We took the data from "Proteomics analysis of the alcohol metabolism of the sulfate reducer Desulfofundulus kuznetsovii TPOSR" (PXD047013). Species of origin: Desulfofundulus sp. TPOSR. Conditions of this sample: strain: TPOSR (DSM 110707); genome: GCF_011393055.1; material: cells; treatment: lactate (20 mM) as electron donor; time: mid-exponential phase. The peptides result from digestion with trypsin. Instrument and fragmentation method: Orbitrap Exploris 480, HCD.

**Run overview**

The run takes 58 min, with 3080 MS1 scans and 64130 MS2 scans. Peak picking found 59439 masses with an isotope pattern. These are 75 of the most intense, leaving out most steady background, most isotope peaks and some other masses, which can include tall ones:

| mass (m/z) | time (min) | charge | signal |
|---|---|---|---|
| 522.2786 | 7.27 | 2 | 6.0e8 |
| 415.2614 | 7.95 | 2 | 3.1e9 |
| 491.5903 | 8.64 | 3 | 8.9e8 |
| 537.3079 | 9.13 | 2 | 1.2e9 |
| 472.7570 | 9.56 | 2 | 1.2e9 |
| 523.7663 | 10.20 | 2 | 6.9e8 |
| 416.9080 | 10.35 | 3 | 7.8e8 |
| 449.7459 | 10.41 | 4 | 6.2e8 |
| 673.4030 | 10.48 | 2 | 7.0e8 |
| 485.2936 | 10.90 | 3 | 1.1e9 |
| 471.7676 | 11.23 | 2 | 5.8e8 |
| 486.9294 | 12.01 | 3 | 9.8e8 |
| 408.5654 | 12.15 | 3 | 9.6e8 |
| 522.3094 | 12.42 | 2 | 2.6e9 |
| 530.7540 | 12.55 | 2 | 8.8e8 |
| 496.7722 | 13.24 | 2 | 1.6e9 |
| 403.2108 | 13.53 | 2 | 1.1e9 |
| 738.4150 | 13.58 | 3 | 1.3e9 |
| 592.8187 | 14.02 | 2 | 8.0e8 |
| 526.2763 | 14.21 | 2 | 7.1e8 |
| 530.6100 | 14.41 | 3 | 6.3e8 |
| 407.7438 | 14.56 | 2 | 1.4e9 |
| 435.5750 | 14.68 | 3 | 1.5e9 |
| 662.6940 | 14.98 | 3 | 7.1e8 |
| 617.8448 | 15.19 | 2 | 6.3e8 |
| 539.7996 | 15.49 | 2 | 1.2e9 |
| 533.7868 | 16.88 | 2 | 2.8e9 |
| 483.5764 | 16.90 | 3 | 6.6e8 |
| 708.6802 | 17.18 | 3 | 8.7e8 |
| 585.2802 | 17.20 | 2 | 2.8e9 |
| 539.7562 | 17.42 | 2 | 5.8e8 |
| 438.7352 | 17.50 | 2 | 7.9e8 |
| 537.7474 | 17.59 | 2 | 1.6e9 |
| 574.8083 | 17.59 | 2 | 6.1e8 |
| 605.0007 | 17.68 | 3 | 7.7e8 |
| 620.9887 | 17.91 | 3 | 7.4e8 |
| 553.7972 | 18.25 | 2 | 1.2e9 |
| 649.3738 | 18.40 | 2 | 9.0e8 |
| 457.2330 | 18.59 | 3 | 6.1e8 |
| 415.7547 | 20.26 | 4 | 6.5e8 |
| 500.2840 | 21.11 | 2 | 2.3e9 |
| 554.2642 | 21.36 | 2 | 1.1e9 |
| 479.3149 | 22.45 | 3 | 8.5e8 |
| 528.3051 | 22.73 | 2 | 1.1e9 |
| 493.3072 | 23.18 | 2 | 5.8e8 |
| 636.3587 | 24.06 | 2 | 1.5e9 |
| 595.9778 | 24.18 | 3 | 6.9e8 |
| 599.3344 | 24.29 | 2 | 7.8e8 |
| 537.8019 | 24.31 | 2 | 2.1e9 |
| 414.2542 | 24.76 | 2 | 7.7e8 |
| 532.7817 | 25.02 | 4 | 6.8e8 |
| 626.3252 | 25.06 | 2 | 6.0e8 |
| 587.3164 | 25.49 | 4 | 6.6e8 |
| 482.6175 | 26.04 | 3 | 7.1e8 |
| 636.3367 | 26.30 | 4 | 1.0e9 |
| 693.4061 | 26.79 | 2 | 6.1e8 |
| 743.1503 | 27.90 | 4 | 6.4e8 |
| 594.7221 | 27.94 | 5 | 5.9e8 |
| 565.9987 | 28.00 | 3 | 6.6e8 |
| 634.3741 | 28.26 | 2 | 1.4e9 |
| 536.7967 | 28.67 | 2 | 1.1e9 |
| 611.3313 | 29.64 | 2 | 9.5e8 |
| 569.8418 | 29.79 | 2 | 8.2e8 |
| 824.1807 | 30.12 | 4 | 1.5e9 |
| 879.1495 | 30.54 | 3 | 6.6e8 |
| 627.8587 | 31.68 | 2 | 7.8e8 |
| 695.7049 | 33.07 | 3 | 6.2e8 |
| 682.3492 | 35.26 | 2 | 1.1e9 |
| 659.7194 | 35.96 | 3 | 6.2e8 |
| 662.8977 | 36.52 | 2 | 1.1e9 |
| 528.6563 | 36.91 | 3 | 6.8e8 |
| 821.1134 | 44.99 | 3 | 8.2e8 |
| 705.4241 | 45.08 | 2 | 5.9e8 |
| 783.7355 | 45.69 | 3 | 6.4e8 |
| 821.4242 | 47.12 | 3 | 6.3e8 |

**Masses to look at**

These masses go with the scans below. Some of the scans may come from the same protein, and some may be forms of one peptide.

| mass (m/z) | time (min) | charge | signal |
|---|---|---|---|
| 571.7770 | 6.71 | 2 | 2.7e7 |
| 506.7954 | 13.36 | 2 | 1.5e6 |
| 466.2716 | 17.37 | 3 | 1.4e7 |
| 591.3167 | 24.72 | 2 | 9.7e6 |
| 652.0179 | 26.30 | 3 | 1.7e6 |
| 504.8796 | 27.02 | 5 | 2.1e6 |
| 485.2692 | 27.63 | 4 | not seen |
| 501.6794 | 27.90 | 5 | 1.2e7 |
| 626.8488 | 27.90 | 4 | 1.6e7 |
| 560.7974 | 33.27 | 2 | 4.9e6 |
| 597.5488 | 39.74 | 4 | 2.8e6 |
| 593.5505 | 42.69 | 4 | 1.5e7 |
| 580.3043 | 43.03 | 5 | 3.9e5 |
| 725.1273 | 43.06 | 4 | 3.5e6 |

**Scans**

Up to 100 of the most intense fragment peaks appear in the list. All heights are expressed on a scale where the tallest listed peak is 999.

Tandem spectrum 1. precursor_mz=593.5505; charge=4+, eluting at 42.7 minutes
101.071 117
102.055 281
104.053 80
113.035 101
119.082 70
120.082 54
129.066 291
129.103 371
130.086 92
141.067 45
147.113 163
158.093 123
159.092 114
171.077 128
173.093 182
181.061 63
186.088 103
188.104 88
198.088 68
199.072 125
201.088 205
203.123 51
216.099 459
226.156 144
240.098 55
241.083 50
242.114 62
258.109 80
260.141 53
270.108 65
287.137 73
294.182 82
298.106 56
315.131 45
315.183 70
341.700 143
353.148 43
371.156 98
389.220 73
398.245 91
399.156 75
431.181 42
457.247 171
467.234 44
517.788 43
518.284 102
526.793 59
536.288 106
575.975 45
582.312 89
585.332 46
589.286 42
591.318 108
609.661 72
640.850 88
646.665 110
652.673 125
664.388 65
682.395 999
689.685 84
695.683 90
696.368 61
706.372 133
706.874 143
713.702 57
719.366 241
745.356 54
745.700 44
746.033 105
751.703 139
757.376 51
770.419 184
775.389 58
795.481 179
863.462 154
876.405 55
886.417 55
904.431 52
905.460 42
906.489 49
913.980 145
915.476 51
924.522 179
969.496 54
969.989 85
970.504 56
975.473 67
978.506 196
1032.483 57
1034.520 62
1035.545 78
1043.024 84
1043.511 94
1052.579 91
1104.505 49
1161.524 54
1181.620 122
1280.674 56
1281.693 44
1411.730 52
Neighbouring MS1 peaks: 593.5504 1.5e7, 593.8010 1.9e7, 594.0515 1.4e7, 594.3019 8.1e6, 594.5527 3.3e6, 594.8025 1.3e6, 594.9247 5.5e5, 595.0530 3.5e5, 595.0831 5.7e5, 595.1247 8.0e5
Top hit: TNAEETWKMVEQELPKYFK (confident, 99%)
Ion assignments:
* 147.113 = y1
* 294.182 = y2
* 457.247 = y3
* 682.395 = y5
* 341.700 = y5(2+)
* 795.481 = y6
* 398.245 = y6(2+)
* 924.522 = y7
* 1052.579 = y8
* 526.793 = y8(2+)
* 1181.620 = y9
* 591.318 = y9(2+)
* 640.850 = y10(2+)
* 1411.730 = y11
* 706.372 = y11(2+)
* 770.419 = y12(2+)
* 863.462 = y13(2+)
* 575.975 = y13(3+)
* 913.980 = y14(2+)
* 609.661 = y14(3+)
* 978.506 = y15(2+)
* 652.673 = y15(3+)
* 1043.024 = y16(2+)
* 695.683 = y16(3+)
* 719.366 = y17(3+)
* 757.376 = y18(3+)
* 216.099 = b2
* 287.137 = b3
* 129.103 = y1-18
* 130.086 = y1-17
* 1035.545 = y8-17
* 517.788 = y8-18(2+)
* 518.284 = y8-17(2+)
* 582.312 = y9-18(2+)
* 905.460 = y14-17(2+)
* 969.496 = y15-18(2+)
* 969.989 = y15-17(2+)
* 1034.520 = y16-17(2+)
* 198.088 = b2-18
* 199.072 = b2-17
* 270.108 = b3-17
* 399.156 = b4-17
* 188.104 = a2
* 589.286 = p-17(4+)
* 158.093 = int(NA-28)
* 173.093 = int(AE-28)
* 186.088 = int(NA)
* 201.088 = int(AE)
* 226.156 = int(PK)
* 240.098 = int(EQ-18)
* 258.109 = int(EQ)
* 260.141 = int(KM)
* 315.131 = int(NAE)
* 315.183 = int(WK)
* 389.220 = int(PKY)
* 431.181 = int(AEET)
* 536.288 = int(PKYF)
* 101.071 = imm. Q
* 102.055 = imm. E
* 104.053 = imm. M
* 120.082 = imm. F
* 159.092 = imm. W
* 706.874 = y11(2+) M+1

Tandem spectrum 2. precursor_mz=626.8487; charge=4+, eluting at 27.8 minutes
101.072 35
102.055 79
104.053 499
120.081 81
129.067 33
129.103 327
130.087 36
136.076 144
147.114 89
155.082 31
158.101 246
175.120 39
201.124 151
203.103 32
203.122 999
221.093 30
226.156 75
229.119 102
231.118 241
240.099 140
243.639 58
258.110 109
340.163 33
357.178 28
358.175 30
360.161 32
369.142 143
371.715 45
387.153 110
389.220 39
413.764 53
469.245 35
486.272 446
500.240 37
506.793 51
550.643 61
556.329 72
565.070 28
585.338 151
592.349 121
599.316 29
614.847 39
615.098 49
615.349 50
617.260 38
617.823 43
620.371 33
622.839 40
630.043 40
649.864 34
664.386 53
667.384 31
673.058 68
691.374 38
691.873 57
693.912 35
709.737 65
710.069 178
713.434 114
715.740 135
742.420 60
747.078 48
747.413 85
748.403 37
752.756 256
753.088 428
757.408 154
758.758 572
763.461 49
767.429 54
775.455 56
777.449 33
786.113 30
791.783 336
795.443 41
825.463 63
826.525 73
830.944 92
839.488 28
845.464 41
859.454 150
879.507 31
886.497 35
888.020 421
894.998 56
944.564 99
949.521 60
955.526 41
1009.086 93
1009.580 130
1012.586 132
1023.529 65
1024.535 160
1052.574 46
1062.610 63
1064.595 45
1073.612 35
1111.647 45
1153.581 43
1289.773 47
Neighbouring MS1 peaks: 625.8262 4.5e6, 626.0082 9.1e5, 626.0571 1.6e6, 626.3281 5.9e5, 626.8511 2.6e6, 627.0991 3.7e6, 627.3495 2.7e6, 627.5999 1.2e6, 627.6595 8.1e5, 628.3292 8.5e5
Top hit: MVEQELPKYFKVGEIKVPGGQK (confident, 99%)
Ion assignments:
* 147.114 = y1
* 389.220 = y4
* 486.272 = y5
* 243.639 = y5(2+)
* 585.338 = y6
* 713.434 = y7
* 826.525 = y8
* 413.764 = y8(2+)
* 1012.586 = y10
* 506.793 = y10(2+)
* 1111.647 = y11
* 556.329 = y11(2+)
* 620.371 = y12(2+)
* 693.912 = y13(2+)
* 775.455 = y14(2+)
* 839.488 = y15(2+)
* 888.020 = y16(2+)
* 592.349 = y16(3+)
* 944.564 = y17(2+)
* 630.043 = y17(3+)
* 1009.086 = y18(2+)
* 673.058 = y18(3+)
* 715.740 = y19(3+)
* 758.758 = y20(3+)
* 791.783 = y21(3+)
* 231.118 = b2
* 360.161 = b3
* 617.260 = b5
* 129.103 = y1-18
* 130.087 = y1-17
* 469.245 = y5-17
* 879.507 = y16-17(2+)
* 1064.595 = y19-17(2+)
* 203.122 = a2
* 155.082 = int(PG)
* 201.124 = int(VE-28)
* 226.156 = int(PK)
* 229.119 = int(VE)
* 240.099 = int(EQ-18)
* 258.110 = int(EQ)
* 340.163 = int(PGGQ)
* 357.178 = int(VEQ)
* 369.142 = int(EQE-18)
* 387.153 = int(EQE)
* 500.240 = int(EQEL)
* 664.386 = int(PKYFK)
* 101.072 = imm. Q
* 102.055 = imm. E
* 104.053 = imm. M
* 120.081 = imm. F
* 136.076 = imm. Y
* 1009.580 = y18(2+) M+1

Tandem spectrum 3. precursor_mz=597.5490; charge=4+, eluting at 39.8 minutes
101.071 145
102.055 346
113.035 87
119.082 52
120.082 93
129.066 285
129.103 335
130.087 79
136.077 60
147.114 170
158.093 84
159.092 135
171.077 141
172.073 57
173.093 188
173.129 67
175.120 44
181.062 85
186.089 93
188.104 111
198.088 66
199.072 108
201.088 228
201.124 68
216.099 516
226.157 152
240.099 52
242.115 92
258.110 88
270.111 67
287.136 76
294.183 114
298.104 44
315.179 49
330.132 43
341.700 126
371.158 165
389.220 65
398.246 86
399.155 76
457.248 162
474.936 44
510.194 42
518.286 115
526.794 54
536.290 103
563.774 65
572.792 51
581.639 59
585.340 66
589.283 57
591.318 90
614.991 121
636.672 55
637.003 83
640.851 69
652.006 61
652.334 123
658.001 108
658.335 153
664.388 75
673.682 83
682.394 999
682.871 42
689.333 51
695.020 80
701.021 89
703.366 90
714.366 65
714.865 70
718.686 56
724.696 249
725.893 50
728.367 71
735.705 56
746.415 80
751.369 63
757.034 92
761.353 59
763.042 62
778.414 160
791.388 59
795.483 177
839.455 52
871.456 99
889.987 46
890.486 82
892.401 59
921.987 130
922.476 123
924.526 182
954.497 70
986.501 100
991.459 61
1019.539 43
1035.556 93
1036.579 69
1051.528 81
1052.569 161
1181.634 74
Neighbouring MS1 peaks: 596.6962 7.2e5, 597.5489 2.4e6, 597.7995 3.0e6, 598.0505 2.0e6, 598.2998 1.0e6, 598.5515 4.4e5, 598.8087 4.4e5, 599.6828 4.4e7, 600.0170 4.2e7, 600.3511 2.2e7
Compared with scan 1, this peptide measures about 15.99 Da heavier. Recurring here: scan 1's y6, y6(2+), y7, y8, y8(2+), y9, y9(2+) and y10(2+). Shifted by that mass, divided by the ion's charge: scan 1's y11(2+) to 714.366, y12(2+) to 778.414, y13(2+) to 871.456, y14(2+) to 921.987, y14(3+) to 614.991.
Top hit: TNAEETWKM[Oxidation]VEQELPKYFK (confident, 99%)
Ion assignments:
* 147.114 = y1
* 294.183 = y2
* 457.248 = y3
* 585.340 = y4
* 682.394 = y5
* 341.700 = y5(2+)
* 795.483 = y6
* 398.246 = y6(2+)
* 924.526 = y7
* 1052.569 = y8
* 526.794 = y8(2+)
* 1181.634 = y9
* 591.318 = y9(2+)
* 640.851 = y10(2+)
* 714.366 = y11(2+)
* 778.414 = y12(2+)
* 871.456 = y13(2+)
* 921.987 = y14(2+)
* 614.991 = y14(3+)
* 986.501 = y15(2+)
* 658.001 = y15(3+)
* 701.021 = y16(3+)
* 724.696 = y17(3+)
* 216.099 = b2
* 287.136 = b3
* 129.103 = y1-18
* 130.087 = y1-17
* 1035.556 = y8-17
* 518.286 = y8-17(2+)
* 746.415 = y12-64(2+)
* 839.455 = y13-64(2+)
* 889.987 = y14-64(2+)
* 954.497 = y15-64(2+)
* 198.088 = b2-18
* 199.072 = b2-17
* 270.111 = b3-17
* 399.155 = b4-17
* 188.104 = a2
* 158.093 = int(NA-28)
* 173.093 = int(AE-28)
* 186.089 = int(NA)
* 201.088 = int(AE)
* 226.157 = int(PK)
* 240.099 = int(EQ-18)
* 258.110 = int(EQ)
* 330.132 = int(AEE)
* 389.220 = int(PKY)
* 536.290 = int(PKYF)
* 101.071 = imm. Q
* 102.055 = imm. E
* 120.082 = imm. F
* 136.077 = imm. Y
* 159.092 = imm. W
* 658.335 = y15(3+) M+1
* 714.865 = y11(2+) M+1
* 890.486 = y14-64(2+) M+1

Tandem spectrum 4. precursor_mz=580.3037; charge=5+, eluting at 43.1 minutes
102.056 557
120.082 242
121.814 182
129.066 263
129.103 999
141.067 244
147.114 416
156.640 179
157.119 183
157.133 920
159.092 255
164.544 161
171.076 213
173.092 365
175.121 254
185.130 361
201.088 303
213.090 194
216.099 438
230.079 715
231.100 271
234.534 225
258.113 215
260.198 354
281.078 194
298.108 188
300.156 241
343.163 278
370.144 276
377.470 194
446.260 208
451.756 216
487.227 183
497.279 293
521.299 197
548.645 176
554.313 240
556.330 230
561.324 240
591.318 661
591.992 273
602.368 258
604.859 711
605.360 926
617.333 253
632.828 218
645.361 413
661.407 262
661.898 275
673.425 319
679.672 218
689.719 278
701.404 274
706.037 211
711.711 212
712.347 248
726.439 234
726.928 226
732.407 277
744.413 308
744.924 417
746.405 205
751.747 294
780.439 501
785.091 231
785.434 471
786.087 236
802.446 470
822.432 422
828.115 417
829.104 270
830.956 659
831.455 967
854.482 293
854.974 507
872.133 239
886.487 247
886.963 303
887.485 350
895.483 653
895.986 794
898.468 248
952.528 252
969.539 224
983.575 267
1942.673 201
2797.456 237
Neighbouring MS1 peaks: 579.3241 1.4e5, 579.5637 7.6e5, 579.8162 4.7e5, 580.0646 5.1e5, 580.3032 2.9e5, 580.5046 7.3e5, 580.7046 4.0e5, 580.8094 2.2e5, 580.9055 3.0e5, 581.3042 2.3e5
Compared with scan 1, this peptide measures about 526.31 Da heavier. The peaks in common include that scan's b2 and y1. Shifted by that mass, divided by the ion's charge: scan 1's y3 to 983.575 (y8 here), y5(2+) to 604.859 (y10(2+) here), y6(2+) to 661.407 (y11(2+) here), y9(2+) to 854.482 (y14(2+) here), y11(2+) to 969.539 (y16(2+) here).
Top hit: TNAEETWKMVEQELPKYFKVGEIK (confident, 99%)
Ion assignments:
* 147.114 = y1
* 260.198 = y2
* 446.260 = y4
* 673.425 = y6
* 983.575 = y8
* 556.330 = y9(2+)
* 604.859 = y10(2+)
* 661.407 = y11(2+)
* 854.482 = y14(2+)
* 969.539 = y16(2+)
* 785.091 = y19(3+)
* 828.115 = y20(3+)
* 216.099 = b2
* 129.103 = y1-18
* 895.483 = y15-17(2+)
* 102.056 = imm. E
* 120.082 = imm. F
* 159.092 = imm. W
* 605.360 = y10(2+) M+1
* 895.986 = y15-17(2+) M+1

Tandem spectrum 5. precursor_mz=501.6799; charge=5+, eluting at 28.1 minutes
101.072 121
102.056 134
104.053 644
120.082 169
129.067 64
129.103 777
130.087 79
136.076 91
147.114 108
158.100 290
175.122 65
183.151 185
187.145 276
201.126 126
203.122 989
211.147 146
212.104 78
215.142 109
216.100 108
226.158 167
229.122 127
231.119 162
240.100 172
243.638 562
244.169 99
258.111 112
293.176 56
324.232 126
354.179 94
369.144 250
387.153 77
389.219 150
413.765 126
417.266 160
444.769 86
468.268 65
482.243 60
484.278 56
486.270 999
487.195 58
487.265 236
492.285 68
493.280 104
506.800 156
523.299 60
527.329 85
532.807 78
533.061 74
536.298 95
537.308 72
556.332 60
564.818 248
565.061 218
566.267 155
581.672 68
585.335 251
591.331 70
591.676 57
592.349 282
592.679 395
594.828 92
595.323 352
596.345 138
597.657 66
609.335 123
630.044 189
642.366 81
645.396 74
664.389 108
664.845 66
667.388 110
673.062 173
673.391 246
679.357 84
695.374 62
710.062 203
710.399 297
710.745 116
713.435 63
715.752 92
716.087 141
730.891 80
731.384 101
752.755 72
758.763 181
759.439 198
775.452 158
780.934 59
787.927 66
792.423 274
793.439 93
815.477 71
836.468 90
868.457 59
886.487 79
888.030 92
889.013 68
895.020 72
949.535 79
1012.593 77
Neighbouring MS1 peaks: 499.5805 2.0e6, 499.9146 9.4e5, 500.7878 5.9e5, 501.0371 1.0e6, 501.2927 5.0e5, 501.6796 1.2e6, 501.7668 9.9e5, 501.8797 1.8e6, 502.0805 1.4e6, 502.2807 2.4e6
The same neutral mass as scan 2, in a different charge state and at about the same time. Recurring here: that scan's y11(2+), y14(2+), y16(2+), y16(3+), y17(3+), y18(3+), y19(3+) and y20(3+).
Top hit: MVEQELPKYFKVGEIKVPGGQK (confident, 99%)
Ion assignments:
* 147.114 = y1
* 389.219 = y4
* 486.270 = y5
* 243.638 = y5(2+)
* 585.335 = y6
* 293.176 = y6(2+)
* 713.435 = y7
* 413.765 = y8(2+)
* 1012.593 = y10
* 506.800 = y10(2+)
* 556.332 = y11(2+)
* 775.452 = y14(2+)
* 888.030 = y16(2+)
* 592.349 = y16(3+)
* 630.044 = y17(3+)
* 673.062 = y18(3+)
* 715.752 = y19(3+)
* 758.763 = y20(3+)
* 231.119 = b2
* 129.103 = y1-18
* 130.087 = y1-17
* 203.122 = a2
* 212.104 = int(PGG)
* 369.144 = int(EQE-18)
* 387.153 = int(EQE)
* 664.389 = int(PKYFK)
* 101.072 = imm. Q
* 102.056 = imm. E
* 104.053 = imm. M
* 120.082 = imm. F
* 136.076 = imm. Y
* 592.679 = y16(3+) M+1
* 673.391 = y18(3+) M+1
* 716.087 = y19(3+) M+1

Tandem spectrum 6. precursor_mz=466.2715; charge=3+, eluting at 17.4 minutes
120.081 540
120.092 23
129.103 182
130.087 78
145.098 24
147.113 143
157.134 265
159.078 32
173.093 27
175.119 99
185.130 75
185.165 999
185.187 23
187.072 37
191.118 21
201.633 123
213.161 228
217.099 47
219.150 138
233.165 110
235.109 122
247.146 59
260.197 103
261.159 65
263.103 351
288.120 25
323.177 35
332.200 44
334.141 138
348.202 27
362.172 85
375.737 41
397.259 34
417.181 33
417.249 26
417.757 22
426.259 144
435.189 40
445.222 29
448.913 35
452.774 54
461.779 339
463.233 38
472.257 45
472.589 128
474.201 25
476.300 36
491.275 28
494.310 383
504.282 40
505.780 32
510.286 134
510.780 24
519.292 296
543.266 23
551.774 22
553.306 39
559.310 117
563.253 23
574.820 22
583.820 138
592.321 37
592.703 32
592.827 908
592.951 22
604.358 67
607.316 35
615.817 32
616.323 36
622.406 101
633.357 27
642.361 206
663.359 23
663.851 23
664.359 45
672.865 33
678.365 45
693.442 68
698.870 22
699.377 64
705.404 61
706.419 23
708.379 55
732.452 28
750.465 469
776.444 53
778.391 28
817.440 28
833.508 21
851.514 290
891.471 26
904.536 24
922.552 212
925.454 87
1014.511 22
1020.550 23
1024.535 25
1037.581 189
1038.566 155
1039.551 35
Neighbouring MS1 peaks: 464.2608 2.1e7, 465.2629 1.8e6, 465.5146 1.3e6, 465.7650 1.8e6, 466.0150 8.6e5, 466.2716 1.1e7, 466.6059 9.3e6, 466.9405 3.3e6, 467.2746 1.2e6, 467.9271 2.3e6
Top hit: IVFDATGAKPHLK (confident, 99%)
Ion assignments:
* 147.113 = y1
* 260.197 = y2
* 397.259 = y3
* 494.310 = y4
* 622.406 = y5
* 693.442 = y6
* 750.465 = y7
* 375.737 = y7(2+)
* 851.514 = y8
* 426.259 = y8(2+)
* 922.552 = y9
* 461.779 = y9(2+)
* 1037.581 = y10
* 519.292 = y10(2+)
* 592.827 = y11(2+)
* 642.361 = y12(2+)
* 213.161 = b2
* 129.103 = y1-18
* 130.087 = y1-17
* 476.300 = y4-18
* 833.508 = y8-18
* 904.536 = y9-18
* 452.774 = y9-18(2+)
* 1020.550 = y10-17
* 510.286 = y10-18(2+)
* 510.780 = y10-17(2+)
* 583.820 = y11-18(2+)
* 633.357 = y12-18(2+)
* 185.165 = a2
* 145.098 = int(AT-28)
* 159.078 = int(TG)
* 173.093 = int(AT)
* 187.072 = int(DA)
* 219.150 = int(VF-28)
* 235.109 = int(FD-28)
* 247.146 = int(VF)
* 263.103 = int(FD)
* 288.120 = int(DAT)
* 334.141 = int(FDA)
* 348.202 = int(PHL)
* 362.172 = int(VFD)
* 435.189 = int(FDAT)
* 120.081 = imm. F

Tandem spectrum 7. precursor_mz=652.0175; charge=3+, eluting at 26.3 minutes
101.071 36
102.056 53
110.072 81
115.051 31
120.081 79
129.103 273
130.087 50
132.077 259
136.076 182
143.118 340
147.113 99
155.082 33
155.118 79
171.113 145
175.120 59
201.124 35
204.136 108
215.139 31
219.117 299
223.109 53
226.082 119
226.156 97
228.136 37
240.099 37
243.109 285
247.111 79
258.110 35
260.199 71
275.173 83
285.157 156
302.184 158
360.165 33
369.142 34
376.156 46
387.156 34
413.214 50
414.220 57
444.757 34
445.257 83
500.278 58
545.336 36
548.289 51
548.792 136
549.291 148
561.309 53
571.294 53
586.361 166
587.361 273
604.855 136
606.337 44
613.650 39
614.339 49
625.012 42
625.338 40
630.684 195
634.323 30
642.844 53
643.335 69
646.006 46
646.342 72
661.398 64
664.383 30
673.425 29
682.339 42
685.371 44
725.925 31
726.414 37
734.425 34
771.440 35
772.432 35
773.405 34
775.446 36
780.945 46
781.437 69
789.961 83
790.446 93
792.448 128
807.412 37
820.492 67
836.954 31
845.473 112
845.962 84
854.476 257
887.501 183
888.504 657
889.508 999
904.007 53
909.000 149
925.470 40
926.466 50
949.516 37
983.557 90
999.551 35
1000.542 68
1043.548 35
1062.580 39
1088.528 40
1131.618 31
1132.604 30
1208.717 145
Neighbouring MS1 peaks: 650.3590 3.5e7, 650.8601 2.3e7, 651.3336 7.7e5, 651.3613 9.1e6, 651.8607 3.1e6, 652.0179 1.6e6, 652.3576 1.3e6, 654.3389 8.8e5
Against scan 4, the neutral mass is about 943.45 Da lighter. Shared peaks include that scan's y1, y2, y6, y8, y10(2+), y11(2+) and y14(2+).
Top hit: M[Oxidation]VEQELPKYFKVGEIK (confident, 99%)
Ion assignments:
* 147.113 = y1
* 260.199 = y2
* 545.336 = y5
* 673.425 = y6
* 820.492 = y7
* 983.557 = y8
* 1208.717 = y10
* 604.855 = y10(2+)
* 661.398 = y11(2+)
* 725.925 = y12(2+)
* 789.961 = y13(2+)
* 854.476 = y14(2+)
* 904.007 = y15(2+)
* 247.111 = b2
* 376.156 = b3
* 129.103 = y1-18
* 130.087 = y1-17
* 780.945 = y13-18(2+)
* 781.437 = y13-17(2+)
* 845.473 = y14-18(2+)
* 845.962 = y14-17(2+)
* 682.339 = b6-64
* 219.117 = a2
* 630.684 = p-64(3+)
* 646.006 = p-18(3+)
* 646.342 = p-17(3+)
* 664.383 = int(PKYFK)
* 101.071 = imm. Q
* 102.056 = imm. E
* 120.081 = imm. F
* 136.076 = imm. Y

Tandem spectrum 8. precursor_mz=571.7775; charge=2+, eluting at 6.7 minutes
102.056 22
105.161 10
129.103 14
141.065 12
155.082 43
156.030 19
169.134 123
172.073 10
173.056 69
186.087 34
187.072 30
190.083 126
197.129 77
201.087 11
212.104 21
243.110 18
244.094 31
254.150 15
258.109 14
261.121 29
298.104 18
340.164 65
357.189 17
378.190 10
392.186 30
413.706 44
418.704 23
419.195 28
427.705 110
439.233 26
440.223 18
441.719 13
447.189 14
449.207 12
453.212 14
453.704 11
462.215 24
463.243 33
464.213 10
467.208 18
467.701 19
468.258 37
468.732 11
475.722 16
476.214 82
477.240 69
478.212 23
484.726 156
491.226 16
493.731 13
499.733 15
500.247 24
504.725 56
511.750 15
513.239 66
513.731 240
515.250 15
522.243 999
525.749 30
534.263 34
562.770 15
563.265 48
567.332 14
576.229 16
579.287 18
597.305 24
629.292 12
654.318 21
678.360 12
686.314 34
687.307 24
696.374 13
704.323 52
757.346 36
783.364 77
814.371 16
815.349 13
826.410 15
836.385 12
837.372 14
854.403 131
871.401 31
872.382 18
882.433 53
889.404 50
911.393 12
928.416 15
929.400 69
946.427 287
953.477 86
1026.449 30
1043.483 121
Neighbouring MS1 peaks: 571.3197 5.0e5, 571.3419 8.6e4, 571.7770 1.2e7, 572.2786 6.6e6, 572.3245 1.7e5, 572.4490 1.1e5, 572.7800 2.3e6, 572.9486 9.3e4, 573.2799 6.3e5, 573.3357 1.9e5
Top hit: VPGGQKEGEANG (confident, 99%)
Ion assignments:
* 190.083 = y2
* 261.121 = y3
* 447.189 = y5
* 576.229 = y6
* 704.323 = y7
* 889.404 = y9
* 946.427 = y10
* 1043.483 = y11
* 522.243 = y11(2+)
* 197.129 = b2
* 254.150 = b3
* 439.233 = b5
* 567.332 = b6
* 696.374 = b7
* 882.433 = b9
* 441.719 = b9(2+)
* 953.477 = b10
* 477.240 = b10(2+)
* 534.263 = b11(2+)
* 172.073 = y2-18
* 173.056 = y2-17
* 243.110 = y3-18
* 244.094 = y3-17
* 686.314 = y7-18
* 814.371 = y8-18
* 815.349 = y8-17
* 871.401 = y9-18
* 872.382 = y9-17
* 928.416 = y10-18
* 929.400 = y10-17
* 1026.449 = y11-17
* 513.239 = y11-18(2+)
* 513.731 = y11-17(2+)
* 678.360 = b7-18
* 468.732 = b10-17(2+)
* 525.749 = b11-17(2+)
* 169.134 = a2
* 562.770 = p-18(2+)
* 563.265 = p-17(2+)
* 155.082 = int(PG)
* 186.087 = int(GQ)
* 187.072 = int(EG)
* 201.087 = int(EA)
* 212.104 = int(PGG)
* 258.109 = int(GEA)
* 340.164 = int(PGGQ)
* 468.258 = int(PGGQK)
* 597.305 = int(PGGQKE)
* 102.056 = imm. E

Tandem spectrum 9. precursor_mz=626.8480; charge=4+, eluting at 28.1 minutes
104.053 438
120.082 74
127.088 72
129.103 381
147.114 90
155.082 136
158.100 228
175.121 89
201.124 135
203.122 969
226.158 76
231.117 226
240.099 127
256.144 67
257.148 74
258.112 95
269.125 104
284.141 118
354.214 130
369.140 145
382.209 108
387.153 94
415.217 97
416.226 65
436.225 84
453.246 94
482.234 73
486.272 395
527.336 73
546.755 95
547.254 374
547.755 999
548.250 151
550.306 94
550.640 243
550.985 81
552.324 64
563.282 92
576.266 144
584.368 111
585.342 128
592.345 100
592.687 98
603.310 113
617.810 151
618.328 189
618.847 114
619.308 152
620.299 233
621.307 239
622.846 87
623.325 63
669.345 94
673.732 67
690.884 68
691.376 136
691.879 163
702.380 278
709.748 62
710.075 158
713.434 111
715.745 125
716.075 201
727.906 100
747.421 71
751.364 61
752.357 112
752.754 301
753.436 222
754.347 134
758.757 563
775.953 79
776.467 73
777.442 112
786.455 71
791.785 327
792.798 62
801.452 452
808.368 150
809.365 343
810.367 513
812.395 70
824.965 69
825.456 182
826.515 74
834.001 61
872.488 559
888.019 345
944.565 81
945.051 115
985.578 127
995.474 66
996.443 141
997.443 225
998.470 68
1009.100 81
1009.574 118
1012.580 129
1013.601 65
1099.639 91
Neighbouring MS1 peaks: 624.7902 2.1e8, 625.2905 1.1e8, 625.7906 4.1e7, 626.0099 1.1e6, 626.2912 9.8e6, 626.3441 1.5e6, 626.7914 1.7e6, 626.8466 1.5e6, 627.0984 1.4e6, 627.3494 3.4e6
The same neutral mass as scan 5, at another charge and at about the same time. Recurring here: that scan's y5, y6, y7, y10, y16(2+), y16(3+), y19(3+) and y20(3+).
Top hit: MVEQELPKYFKVGEIKVPGGQK (confident, 99%)
Ion assignments:
* 147.114 = y1
* 486.272 = y5
* 585.342 = y6
* 713.434 = y7
* 826.515 = y8
* 1012.580 = y10
* 888.019 = y16(2+)
* 592.345 = y16(3+)
* 944.565 = y17(2+)
* 1009.100 = y18(2+)
* 715.745 = y19(3+)
* 758.757 = y20(3+)
* 791.785 = y21(3+)
* 231.117 = b2
* 129.103 = y1-18
* 810.367 = b7-17
* 203.122 = a2
* 369.140 = int(EQE-18)
* 387.153 = int(EQE)
* 104.053 = imm. M
* 120.082 = imm. F
* 716.075 = y19(3+) M+1

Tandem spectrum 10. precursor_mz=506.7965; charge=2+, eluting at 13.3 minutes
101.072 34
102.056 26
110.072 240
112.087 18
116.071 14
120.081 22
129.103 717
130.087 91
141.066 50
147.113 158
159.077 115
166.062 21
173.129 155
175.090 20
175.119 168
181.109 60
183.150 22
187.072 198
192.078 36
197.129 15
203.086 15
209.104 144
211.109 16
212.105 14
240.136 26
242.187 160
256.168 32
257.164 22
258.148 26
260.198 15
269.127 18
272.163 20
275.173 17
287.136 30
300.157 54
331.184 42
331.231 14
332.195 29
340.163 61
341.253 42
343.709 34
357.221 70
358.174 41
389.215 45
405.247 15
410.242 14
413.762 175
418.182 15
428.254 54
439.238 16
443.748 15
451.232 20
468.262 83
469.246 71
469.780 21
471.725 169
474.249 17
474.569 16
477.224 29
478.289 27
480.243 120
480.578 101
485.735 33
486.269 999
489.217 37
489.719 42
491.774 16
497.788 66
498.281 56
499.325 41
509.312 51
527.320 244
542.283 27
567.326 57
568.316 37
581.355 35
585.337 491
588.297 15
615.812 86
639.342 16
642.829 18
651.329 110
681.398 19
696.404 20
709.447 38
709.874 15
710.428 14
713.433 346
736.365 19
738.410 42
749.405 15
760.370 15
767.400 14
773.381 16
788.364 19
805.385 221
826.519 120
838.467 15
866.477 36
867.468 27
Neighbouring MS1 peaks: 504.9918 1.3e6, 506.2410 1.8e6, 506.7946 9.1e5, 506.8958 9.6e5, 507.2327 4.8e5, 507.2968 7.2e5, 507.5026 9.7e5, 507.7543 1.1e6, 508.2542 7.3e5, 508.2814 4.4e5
Against scan 9, the neutral mass is about 1491.78 Da lighter. Recurring here: that scan's y1, y5, y6, y7 and y8.
Top hit: GEIKVPGGQK (confident, 99%)
Ion assignments:
* 147.113 = y1
* 275.173 = y2
* 332.195 = y3
* 389.215 = y4
* 486.269 = y5
* 585.337 = y6
* 713.433 = y7
* 357.221 = y7(2+)
* 826.519 = y8
* 413.762 = y8(2+)
* 478.289 = y9(2+)
* 187.072 = b2
* 300.157 = b3
* 428.254 = b4
* 527.320 = b5
* 681.398 = b7
* 738.410 = b8
* 866.477 = b9
* 129.103 = y1-18
* 130.087 = y1-17
* 257.164 = y2-18
* 258.148 = y2-17
* 469.246 = y5-17
* 568.316 = y6-17
* 696.404 = y7-17
* 405.247 = y8-17(2+)
* 410.242 = b4-18
* 509.312 = b5-18
* 159.077 = a2
* 272.163 = a3
* 499.325 = a5
* 710.428 = a8
* 497.788 = p-18(2+)
* 498.281 = p-17(2+)
* 197.129 = int(VP)
* 212.105 = int(PGG)
* 242.187 = int(IK)
* 340.163 = int(PGGQ)
* 341.253 = int(IKV)
* 101.072 = imm. Q
* 102.056 = imm. E

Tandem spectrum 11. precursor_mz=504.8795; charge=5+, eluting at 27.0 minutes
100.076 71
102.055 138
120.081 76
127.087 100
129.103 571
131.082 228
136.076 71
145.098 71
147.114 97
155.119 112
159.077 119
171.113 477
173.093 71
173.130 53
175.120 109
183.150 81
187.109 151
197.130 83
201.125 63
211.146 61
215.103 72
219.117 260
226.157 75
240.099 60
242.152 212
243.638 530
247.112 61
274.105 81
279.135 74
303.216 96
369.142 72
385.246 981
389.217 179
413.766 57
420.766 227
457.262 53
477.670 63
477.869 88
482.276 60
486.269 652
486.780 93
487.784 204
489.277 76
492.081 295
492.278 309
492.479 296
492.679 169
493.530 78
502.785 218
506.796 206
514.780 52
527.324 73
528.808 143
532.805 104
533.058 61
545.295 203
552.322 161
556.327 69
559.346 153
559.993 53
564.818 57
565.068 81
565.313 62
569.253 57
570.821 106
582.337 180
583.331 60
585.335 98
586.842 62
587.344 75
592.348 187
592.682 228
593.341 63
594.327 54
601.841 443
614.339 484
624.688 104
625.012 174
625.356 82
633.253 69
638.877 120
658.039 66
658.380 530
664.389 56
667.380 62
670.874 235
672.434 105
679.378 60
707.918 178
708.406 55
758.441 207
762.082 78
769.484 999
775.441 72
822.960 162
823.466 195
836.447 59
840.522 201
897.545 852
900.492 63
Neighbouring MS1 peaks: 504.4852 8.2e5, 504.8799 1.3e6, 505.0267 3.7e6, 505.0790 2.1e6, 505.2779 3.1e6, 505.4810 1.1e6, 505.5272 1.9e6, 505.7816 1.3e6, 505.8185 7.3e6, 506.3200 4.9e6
Relative to scan 2, the neutral mass is about 16.00 Da heavier. The peaks in common include scan 2's y5, y5(2+), y6, y8(2+), y10(2+), y11(2+), y14(2+) and y16(3+). Shifted by that mass: that scan's b2 to 247.112, b5 to 633.253.
Top hit: M[Oxidation]VEQELPKYFKVGEIKVPGGQK (confident, 99%)
Ion assignments:
* 147.114 = y1
* 389.217 = y4
* 486.269 = y5
* 243.638 = y5(2+)
* 585.335 = y6
* 413.766 = y8(2+)
* 506.796 = y10(2+)
* 556.327 = y11(2+)
* 775.441 = y14(2+)
* 559.993 = y15(3+)
* 592.348 = y16(3+)
* 247.112 = b2
* 633.253 = b5
* 129.103 = y1-18
* 219.117 = a2
* 492.081 = p-64(5+)
* 102.055 = imm. E
* 120.081 = imm. F
* 136.076 = imm. Y
* 492.278 = p-64(5+) M+1
* 492.479 = p-64(5+) M+2
* 492.679 = p-64(5+) M+3
* 592.682 = y16(3+) M+1

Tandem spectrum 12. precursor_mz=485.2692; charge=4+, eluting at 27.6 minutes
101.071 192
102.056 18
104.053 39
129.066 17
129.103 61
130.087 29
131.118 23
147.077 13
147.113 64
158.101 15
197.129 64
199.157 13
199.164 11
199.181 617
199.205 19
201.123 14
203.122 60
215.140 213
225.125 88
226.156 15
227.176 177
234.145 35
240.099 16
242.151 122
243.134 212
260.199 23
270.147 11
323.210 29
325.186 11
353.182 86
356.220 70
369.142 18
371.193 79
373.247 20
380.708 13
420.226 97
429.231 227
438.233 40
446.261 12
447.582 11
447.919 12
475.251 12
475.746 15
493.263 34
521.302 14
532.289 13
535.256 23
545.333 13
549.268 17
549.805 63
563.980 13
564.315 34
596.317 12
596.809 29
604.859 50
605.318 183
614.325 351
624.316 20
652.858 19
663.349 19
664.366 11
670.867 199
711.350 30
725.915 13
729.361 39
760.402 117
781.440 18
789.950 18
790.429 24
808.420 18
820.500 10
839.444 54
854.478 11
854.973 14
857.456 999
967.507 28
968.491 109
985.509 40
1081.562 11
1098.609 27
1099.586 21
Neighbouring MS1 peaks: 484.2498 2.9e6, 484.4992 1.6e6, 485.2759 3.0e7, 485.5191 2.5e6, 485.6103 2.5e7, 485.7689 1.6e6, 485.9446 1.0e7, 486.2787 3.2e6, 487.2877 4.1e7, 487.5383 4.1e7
Compared with scan 7, this peptide measures about 15.98 Da lighter. Recurring here: scan 7's y1, y2, y5, y7, y10(2+), y12(2+), y13(2+) and y14(2+).
Top hit: MVEQELPKYFKVGEIK (fairly confident, 90%)
Ion assignments:
* 147.113 = y1
* 260.199 = y2
* 446.261 = y4
* 545.333 = y5
* 820.500 = y7
* 604.859 = y10(2+)
* 725.915 = y12(2+)
* 789.950 = y13(2+)
* 854.478 = y14(2+)
* 129.103 = y1-18
* 130.087 = y1-17
* 429.231 = y4-17
* 781.440 = y13-17(2+)
* 624.316 = b10-18(2+)
* 203.122 = a2
* 101.071 = imm. Q
* 102.056 = imm. E
* 104.053 = imm. M
* 854.973 = y14(2+) M+1
Further peaks fit a co-eluting peptide: LLEIQPPKDWSK (3+), giving b2 227.176, y2 234.145, b3 356.220, y3 420.226, y4 535.256, y5 663.349, y6 760.402, y7 857.456

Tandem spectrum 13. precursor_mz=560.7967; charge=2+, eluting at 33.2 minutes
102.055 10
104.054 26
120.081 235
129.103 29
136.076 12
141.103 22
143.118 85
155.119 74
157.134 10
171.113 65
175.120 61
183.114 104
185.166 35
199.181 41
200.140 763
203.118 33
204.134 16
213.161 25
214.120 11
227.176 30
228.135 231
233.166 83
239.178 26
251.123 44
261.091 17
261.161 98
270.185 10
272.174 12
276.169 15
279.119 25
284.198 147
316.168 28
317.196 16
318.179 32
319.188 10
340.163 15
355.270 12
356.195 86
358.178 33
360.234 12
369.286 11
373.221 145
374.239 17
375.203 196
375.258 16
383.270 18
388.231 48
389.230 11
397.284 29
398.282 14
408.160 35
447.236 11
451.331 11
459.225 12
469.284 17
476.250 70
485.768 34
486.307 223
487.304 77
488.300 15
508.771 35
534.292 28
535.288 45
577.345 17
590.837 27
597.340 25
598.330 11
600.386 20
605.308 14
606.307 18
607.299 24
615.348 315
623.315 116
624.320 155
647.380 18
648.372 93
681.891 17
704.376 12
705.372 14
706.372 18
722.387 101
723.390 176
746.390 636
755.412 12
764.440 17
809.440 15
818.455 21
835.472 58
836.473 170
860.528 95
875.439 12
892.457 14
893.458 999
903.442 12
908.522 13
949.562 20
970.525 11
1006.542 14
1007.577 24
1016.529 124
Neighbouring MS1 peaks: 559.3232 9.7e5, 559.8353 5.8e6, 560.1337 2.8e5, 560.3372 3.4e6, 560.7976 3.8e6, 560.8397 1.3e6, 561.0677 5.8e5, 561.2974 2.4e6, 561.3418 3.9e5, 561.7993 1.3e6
Top hit: NLFMELPTR (confident, 99%)
Ion assignments:
* 175.120 = y1
* 276.169 = y2
* 373.221 = y3
* 486.307 = y4
* 615.348 = y5
* 746.390 = y6
* 893.458 = y7
* 447.236 = y7(2+)
* 1006.542 = y8
* 228.135 = b2
* 375.203 = b3
* 356.195 = y3-17
* 469.284 = y4-17
* 597.340 = y5-18
* 875.439 = y7-18
* 358.178 = b3-17
* 200.140 = a2
* 233.166 = int(LF-28)
* 251.123 = int(FM-28)
* 261.091 = int(ME)
* 261.161 = int(LF)
* 279.119 = int(FM)
* 408.160 = int(FME)
* 102.055 = imm. E
* 104.054 = imm. M
* 120.081 = imm. F
Further peaks fit a co-eluting peptide: GLILVFTGNGK (2+), giving b2 171.113, y2 204.134, b3 284.198, y3 318.179, b4 397.284, y5 476.250, y6 623.315, y7 722.387, y8 835.472

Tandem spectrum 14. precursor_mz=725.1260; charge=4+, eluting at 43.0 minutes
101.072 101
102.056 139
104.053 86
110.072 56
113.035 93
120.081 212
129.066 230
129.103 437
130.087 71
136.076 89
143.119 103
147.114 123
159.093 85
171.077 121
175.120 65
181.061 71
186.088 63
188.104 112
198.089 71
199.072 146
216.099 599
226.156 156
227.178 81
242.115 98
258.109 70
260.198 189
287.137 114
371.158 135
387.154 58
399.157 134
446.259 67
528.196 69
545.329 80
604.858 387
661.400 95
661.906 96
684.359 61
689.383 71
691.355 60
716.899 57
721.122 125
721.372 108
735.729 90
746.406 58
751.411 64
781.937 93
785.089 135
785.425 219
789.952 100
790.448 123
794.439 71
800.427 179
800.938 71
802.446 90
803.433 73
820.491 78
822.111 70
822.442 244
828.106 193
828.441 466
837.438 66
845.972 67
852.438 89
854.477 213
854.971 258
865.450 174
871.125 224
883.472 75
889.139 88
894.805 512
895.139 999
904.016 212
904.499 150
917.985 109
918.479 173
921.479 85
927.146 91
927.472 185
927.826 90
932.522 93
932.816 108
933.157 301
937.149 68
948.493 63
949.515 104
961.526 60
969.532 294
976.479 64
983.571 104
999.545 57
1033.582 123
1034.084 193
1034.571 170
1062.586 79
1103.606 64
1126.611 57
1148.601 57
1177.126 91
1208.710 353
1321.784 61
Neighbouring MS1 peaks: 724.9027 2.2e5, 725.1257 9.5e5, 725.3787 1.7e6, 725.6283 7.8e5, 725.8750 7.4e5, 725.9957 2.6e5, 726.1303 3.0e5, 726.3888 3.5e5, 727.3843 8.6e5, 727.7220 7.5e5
Same neutral mass as scan 4, at another charge and at about the same time. The peaks in common include scan 4's y4, y8, y10(2+), y11(2+), y14(2+), y16(2+), y19(3+) and y20(3+).
Top hit: TNAEETWKMVEQELPKYFKVGEIK (confident, 99%)
Ion assignments:
* 147.114 = y1
* 260.198 = y2
* 446.259 = y4
* 545.329 = y5
* 820.491 = y7
* 983.571 = y8
* 1208.710 = y10
* 604.858 = y10(2+)
* 1321.784 = y11
* 661.400 = y11(2+)
* 789.952 = y13(2+)
* 854.477 = y14(2+)
* 904.016 = y15(2+)
* 969.532 = y16(2+)
* 1033.582 = y17(2+)
* 689.383 = y17(3+)
* 1126.611 = y18(2+)
* 751.411 = y18(3+)
* 1177.126 = y19(2+)
* 785.089 = y19(3+)
* 828.106 = y20(3+)
* 871.125 = y21(3+)
* 894.805 = y22(3+)
* 932.816 = y23(3+)
* 216.099 = b2
* 287.137 = b3
* 129.103 = y1-18
* 130.087 = y1-17
* 845.972 = y14-17(2+)
* 198.089 = b2-18
* 199.072 = b2-17
* 399.157 = b4-17
* 528.196 = b5-17
* 188.104 = a2
* 186.088 = int(NA)
* 226.156 = int(PK)
* 258.109 = int(EQ)
* 387.154 = int(EQE)
* 101.072 = imm. Q
* 102.056 = imm. E
* 104.053 = imm. M
* 120.081 = imm. F
* 136.076 = imm. Y
* 159.093 = imm. W
* 661.906 = y11(2+) M+1
* 785.425 = y19(3+) M+1
* 790.448 = y13(2+) M+1
* 828.441 = y20(3+) M+1
* 895.139 = y22(3+) M+1
* 933.157 = y23(3+) M+1
* 1034.084 = y17(2+) M+1

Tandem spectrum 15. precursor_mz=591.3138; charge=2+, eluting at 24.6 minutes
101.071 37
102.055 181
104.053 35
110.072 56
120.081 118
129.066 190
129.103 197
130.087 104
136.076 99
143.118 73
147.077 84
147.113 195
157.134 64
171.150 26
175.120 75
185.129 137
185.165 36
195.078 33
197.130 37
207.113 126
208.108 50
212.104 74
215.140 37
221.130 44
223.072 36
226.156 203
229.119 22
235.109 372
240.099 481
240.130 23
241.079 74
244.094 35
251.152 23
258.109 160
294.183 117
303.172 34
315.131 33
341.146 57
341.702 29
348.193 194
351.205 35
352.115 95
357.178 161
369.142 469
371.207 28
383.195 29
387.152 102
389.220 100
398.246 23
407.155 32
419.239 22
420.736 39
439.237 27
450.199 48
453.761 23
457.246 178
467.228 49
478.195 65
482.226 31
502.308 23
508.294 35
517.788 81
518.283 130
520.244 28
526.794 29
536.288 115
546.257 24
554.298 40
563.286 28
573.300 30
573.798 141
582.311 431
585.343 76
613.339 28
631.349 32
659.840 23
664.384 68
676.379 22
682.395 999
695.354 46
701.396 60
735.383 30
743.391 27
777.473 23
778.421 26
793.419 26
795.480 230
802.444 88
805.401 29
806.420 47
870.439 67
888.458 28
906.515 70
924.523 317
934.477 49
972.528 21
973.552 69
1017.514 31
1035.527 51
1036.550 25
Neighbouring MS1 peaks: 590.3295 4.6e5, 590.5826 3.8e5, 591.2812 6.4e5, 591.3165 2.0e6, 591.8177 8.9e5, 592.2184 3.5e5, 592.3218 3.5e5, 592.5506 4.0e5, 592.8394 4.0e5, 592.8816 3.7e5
Relative to scan 1, the neutral mass is about 1189.56 Da lighter. The peaks in common include scan 1's y2, y3, y5, y5(2+), y6, y6(2+), y7 and y8(2+).
Top hit: EQELPKYFK (confident, 99%)
Ion assignments:
* 147.113 = y1
* 294.183 = y2
* 457.246 = y3
* 585.343 = y4
* 682.395 = y5
* 341.702 = y5(2+)
* 795.480 = y6
* 398.246 = y6(2+)
* 924.523 = y7
* 526.794 = y8(2+)
* 258.109 = b2
* 387.152 = b3
* 888.458 = b7
* 1035.527 = b8
* 129.103 = y1-18
* 130.087 = y1-17
* 439.237 = y3-18
* 906.515 = y7-18
* 453.761 = y7-18(2+)
* 517.788 = y8-18(2+)
* 518.283 = y8-17(2+)
* 240.099 = b2-18
* 369.142 = b3-18
* 482.226 = b4-18
* 870.439 = b7-18
* 1017.514 = b8-18
* 102.055 = a1
* 582.311 = p-18(2+)
* 226.156 = int(PK)
* 389.220 = int(PKY)
* 502.308 = int(LPKY)
* 536.288 = int(PKYF)
* 101.071 = imm. Q
* 120.081 = imm. F
* 136.076 = imm. Y

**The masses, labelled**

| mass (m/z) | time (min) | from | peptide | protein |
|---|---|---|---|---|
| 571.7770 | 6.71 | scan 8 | VPGGQKEGEANG | 2-oxoglutarate ferredoxin oxidoreductase subunit beta (A0A1M6HU90) |
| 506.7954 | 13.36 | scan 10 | GEIKVPGGQK | 2-oxoglutarate ferredoxin oxidoreductase subunit beta (A0A1M6HU90) |
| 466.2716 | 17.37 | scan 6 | IVFDATGAKPHLK | Acetaldehyde dehydrogenase (A0A6N7IST6) |
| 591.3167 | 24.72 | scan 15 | EQELPKYFK | 2-oxoglutarate ferredoxin oxidoreductase subunit beta (A0A1M6HU90) |
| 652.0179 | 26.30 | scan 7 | M[Oxidation]VEQELPKYFKVGEIK | 2-oxoglutarate ferredoxin oxidoreductase subunit beta (A0A1M6HU90) |
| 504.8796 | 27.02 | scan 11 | M[Oxidation]VEQELPKYFKVGEIKVPGGQK | 2-oxoglutarate ferredoxin oxidoreductase subunit beta (A0A1M6HU90) |
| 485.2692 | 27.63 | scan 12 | MVEQELPKYFKVGEIK | 2-oxoglutarate ferredoxin oxidoreductase subunit beta (A0A1M6HU90) |
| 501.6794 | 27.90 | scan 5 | MVEQELPKYFKVGEIKVPGGQK | 2-oxoglutarate ferredoxin oxidoreductase subunit beta (A0A1M6HU90) |
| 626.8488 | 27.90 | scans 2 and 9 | MVEQELPKYFKVGEIKVPGGQK | 2-oxoglutarate ferredoxin oxidoreductase subunit beta (A0A1M6HU90) |
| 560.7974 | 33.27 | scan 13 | NLFMELPTR | Crotonobetainyl-CoA:carnitine CoA-transferase CaiB (A0A1M6BBY9) |
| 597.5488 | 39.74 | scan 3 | TNAEETWKM[Oxidation]VEQELPKYFK | 2-oxoglutarate ferredoxin oxidoreductase subunit beta (A0A1M6HU90) |
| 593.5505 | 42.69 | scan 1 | TNAEETWKMVEQELPKYFK | 2-oxoglutarate ferredoxin oxidoreductase subunit beta (A0A1M6HU90) |
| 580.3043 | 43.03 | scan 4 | TNAEETWKMVEQELPKYFKVGEIK | 2-oxoglutarate ferredoxin oxidoreductase subunit beta (A0A1M6HU90) |
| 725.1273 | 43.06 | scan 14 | TNAEETWKMVEQELPKYFKVGEIK | 2-oxoglutarate ferredoxin oxidoreductase subunit beta (A0A1M6HU90) |

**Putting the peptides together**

- Scans 1, 2, 3, 4, 5, 7, 8, 9, 10, 11, 12, 14 and 15: 7 peptides of 2-oxoglutarate ferredoxin oxidoreductase subunit beta (SAMN02745219_02101, A0A1M6HU90, Desulfofundulus thermosubterraneus). These scans cover residues 219-254 of its 254 residues.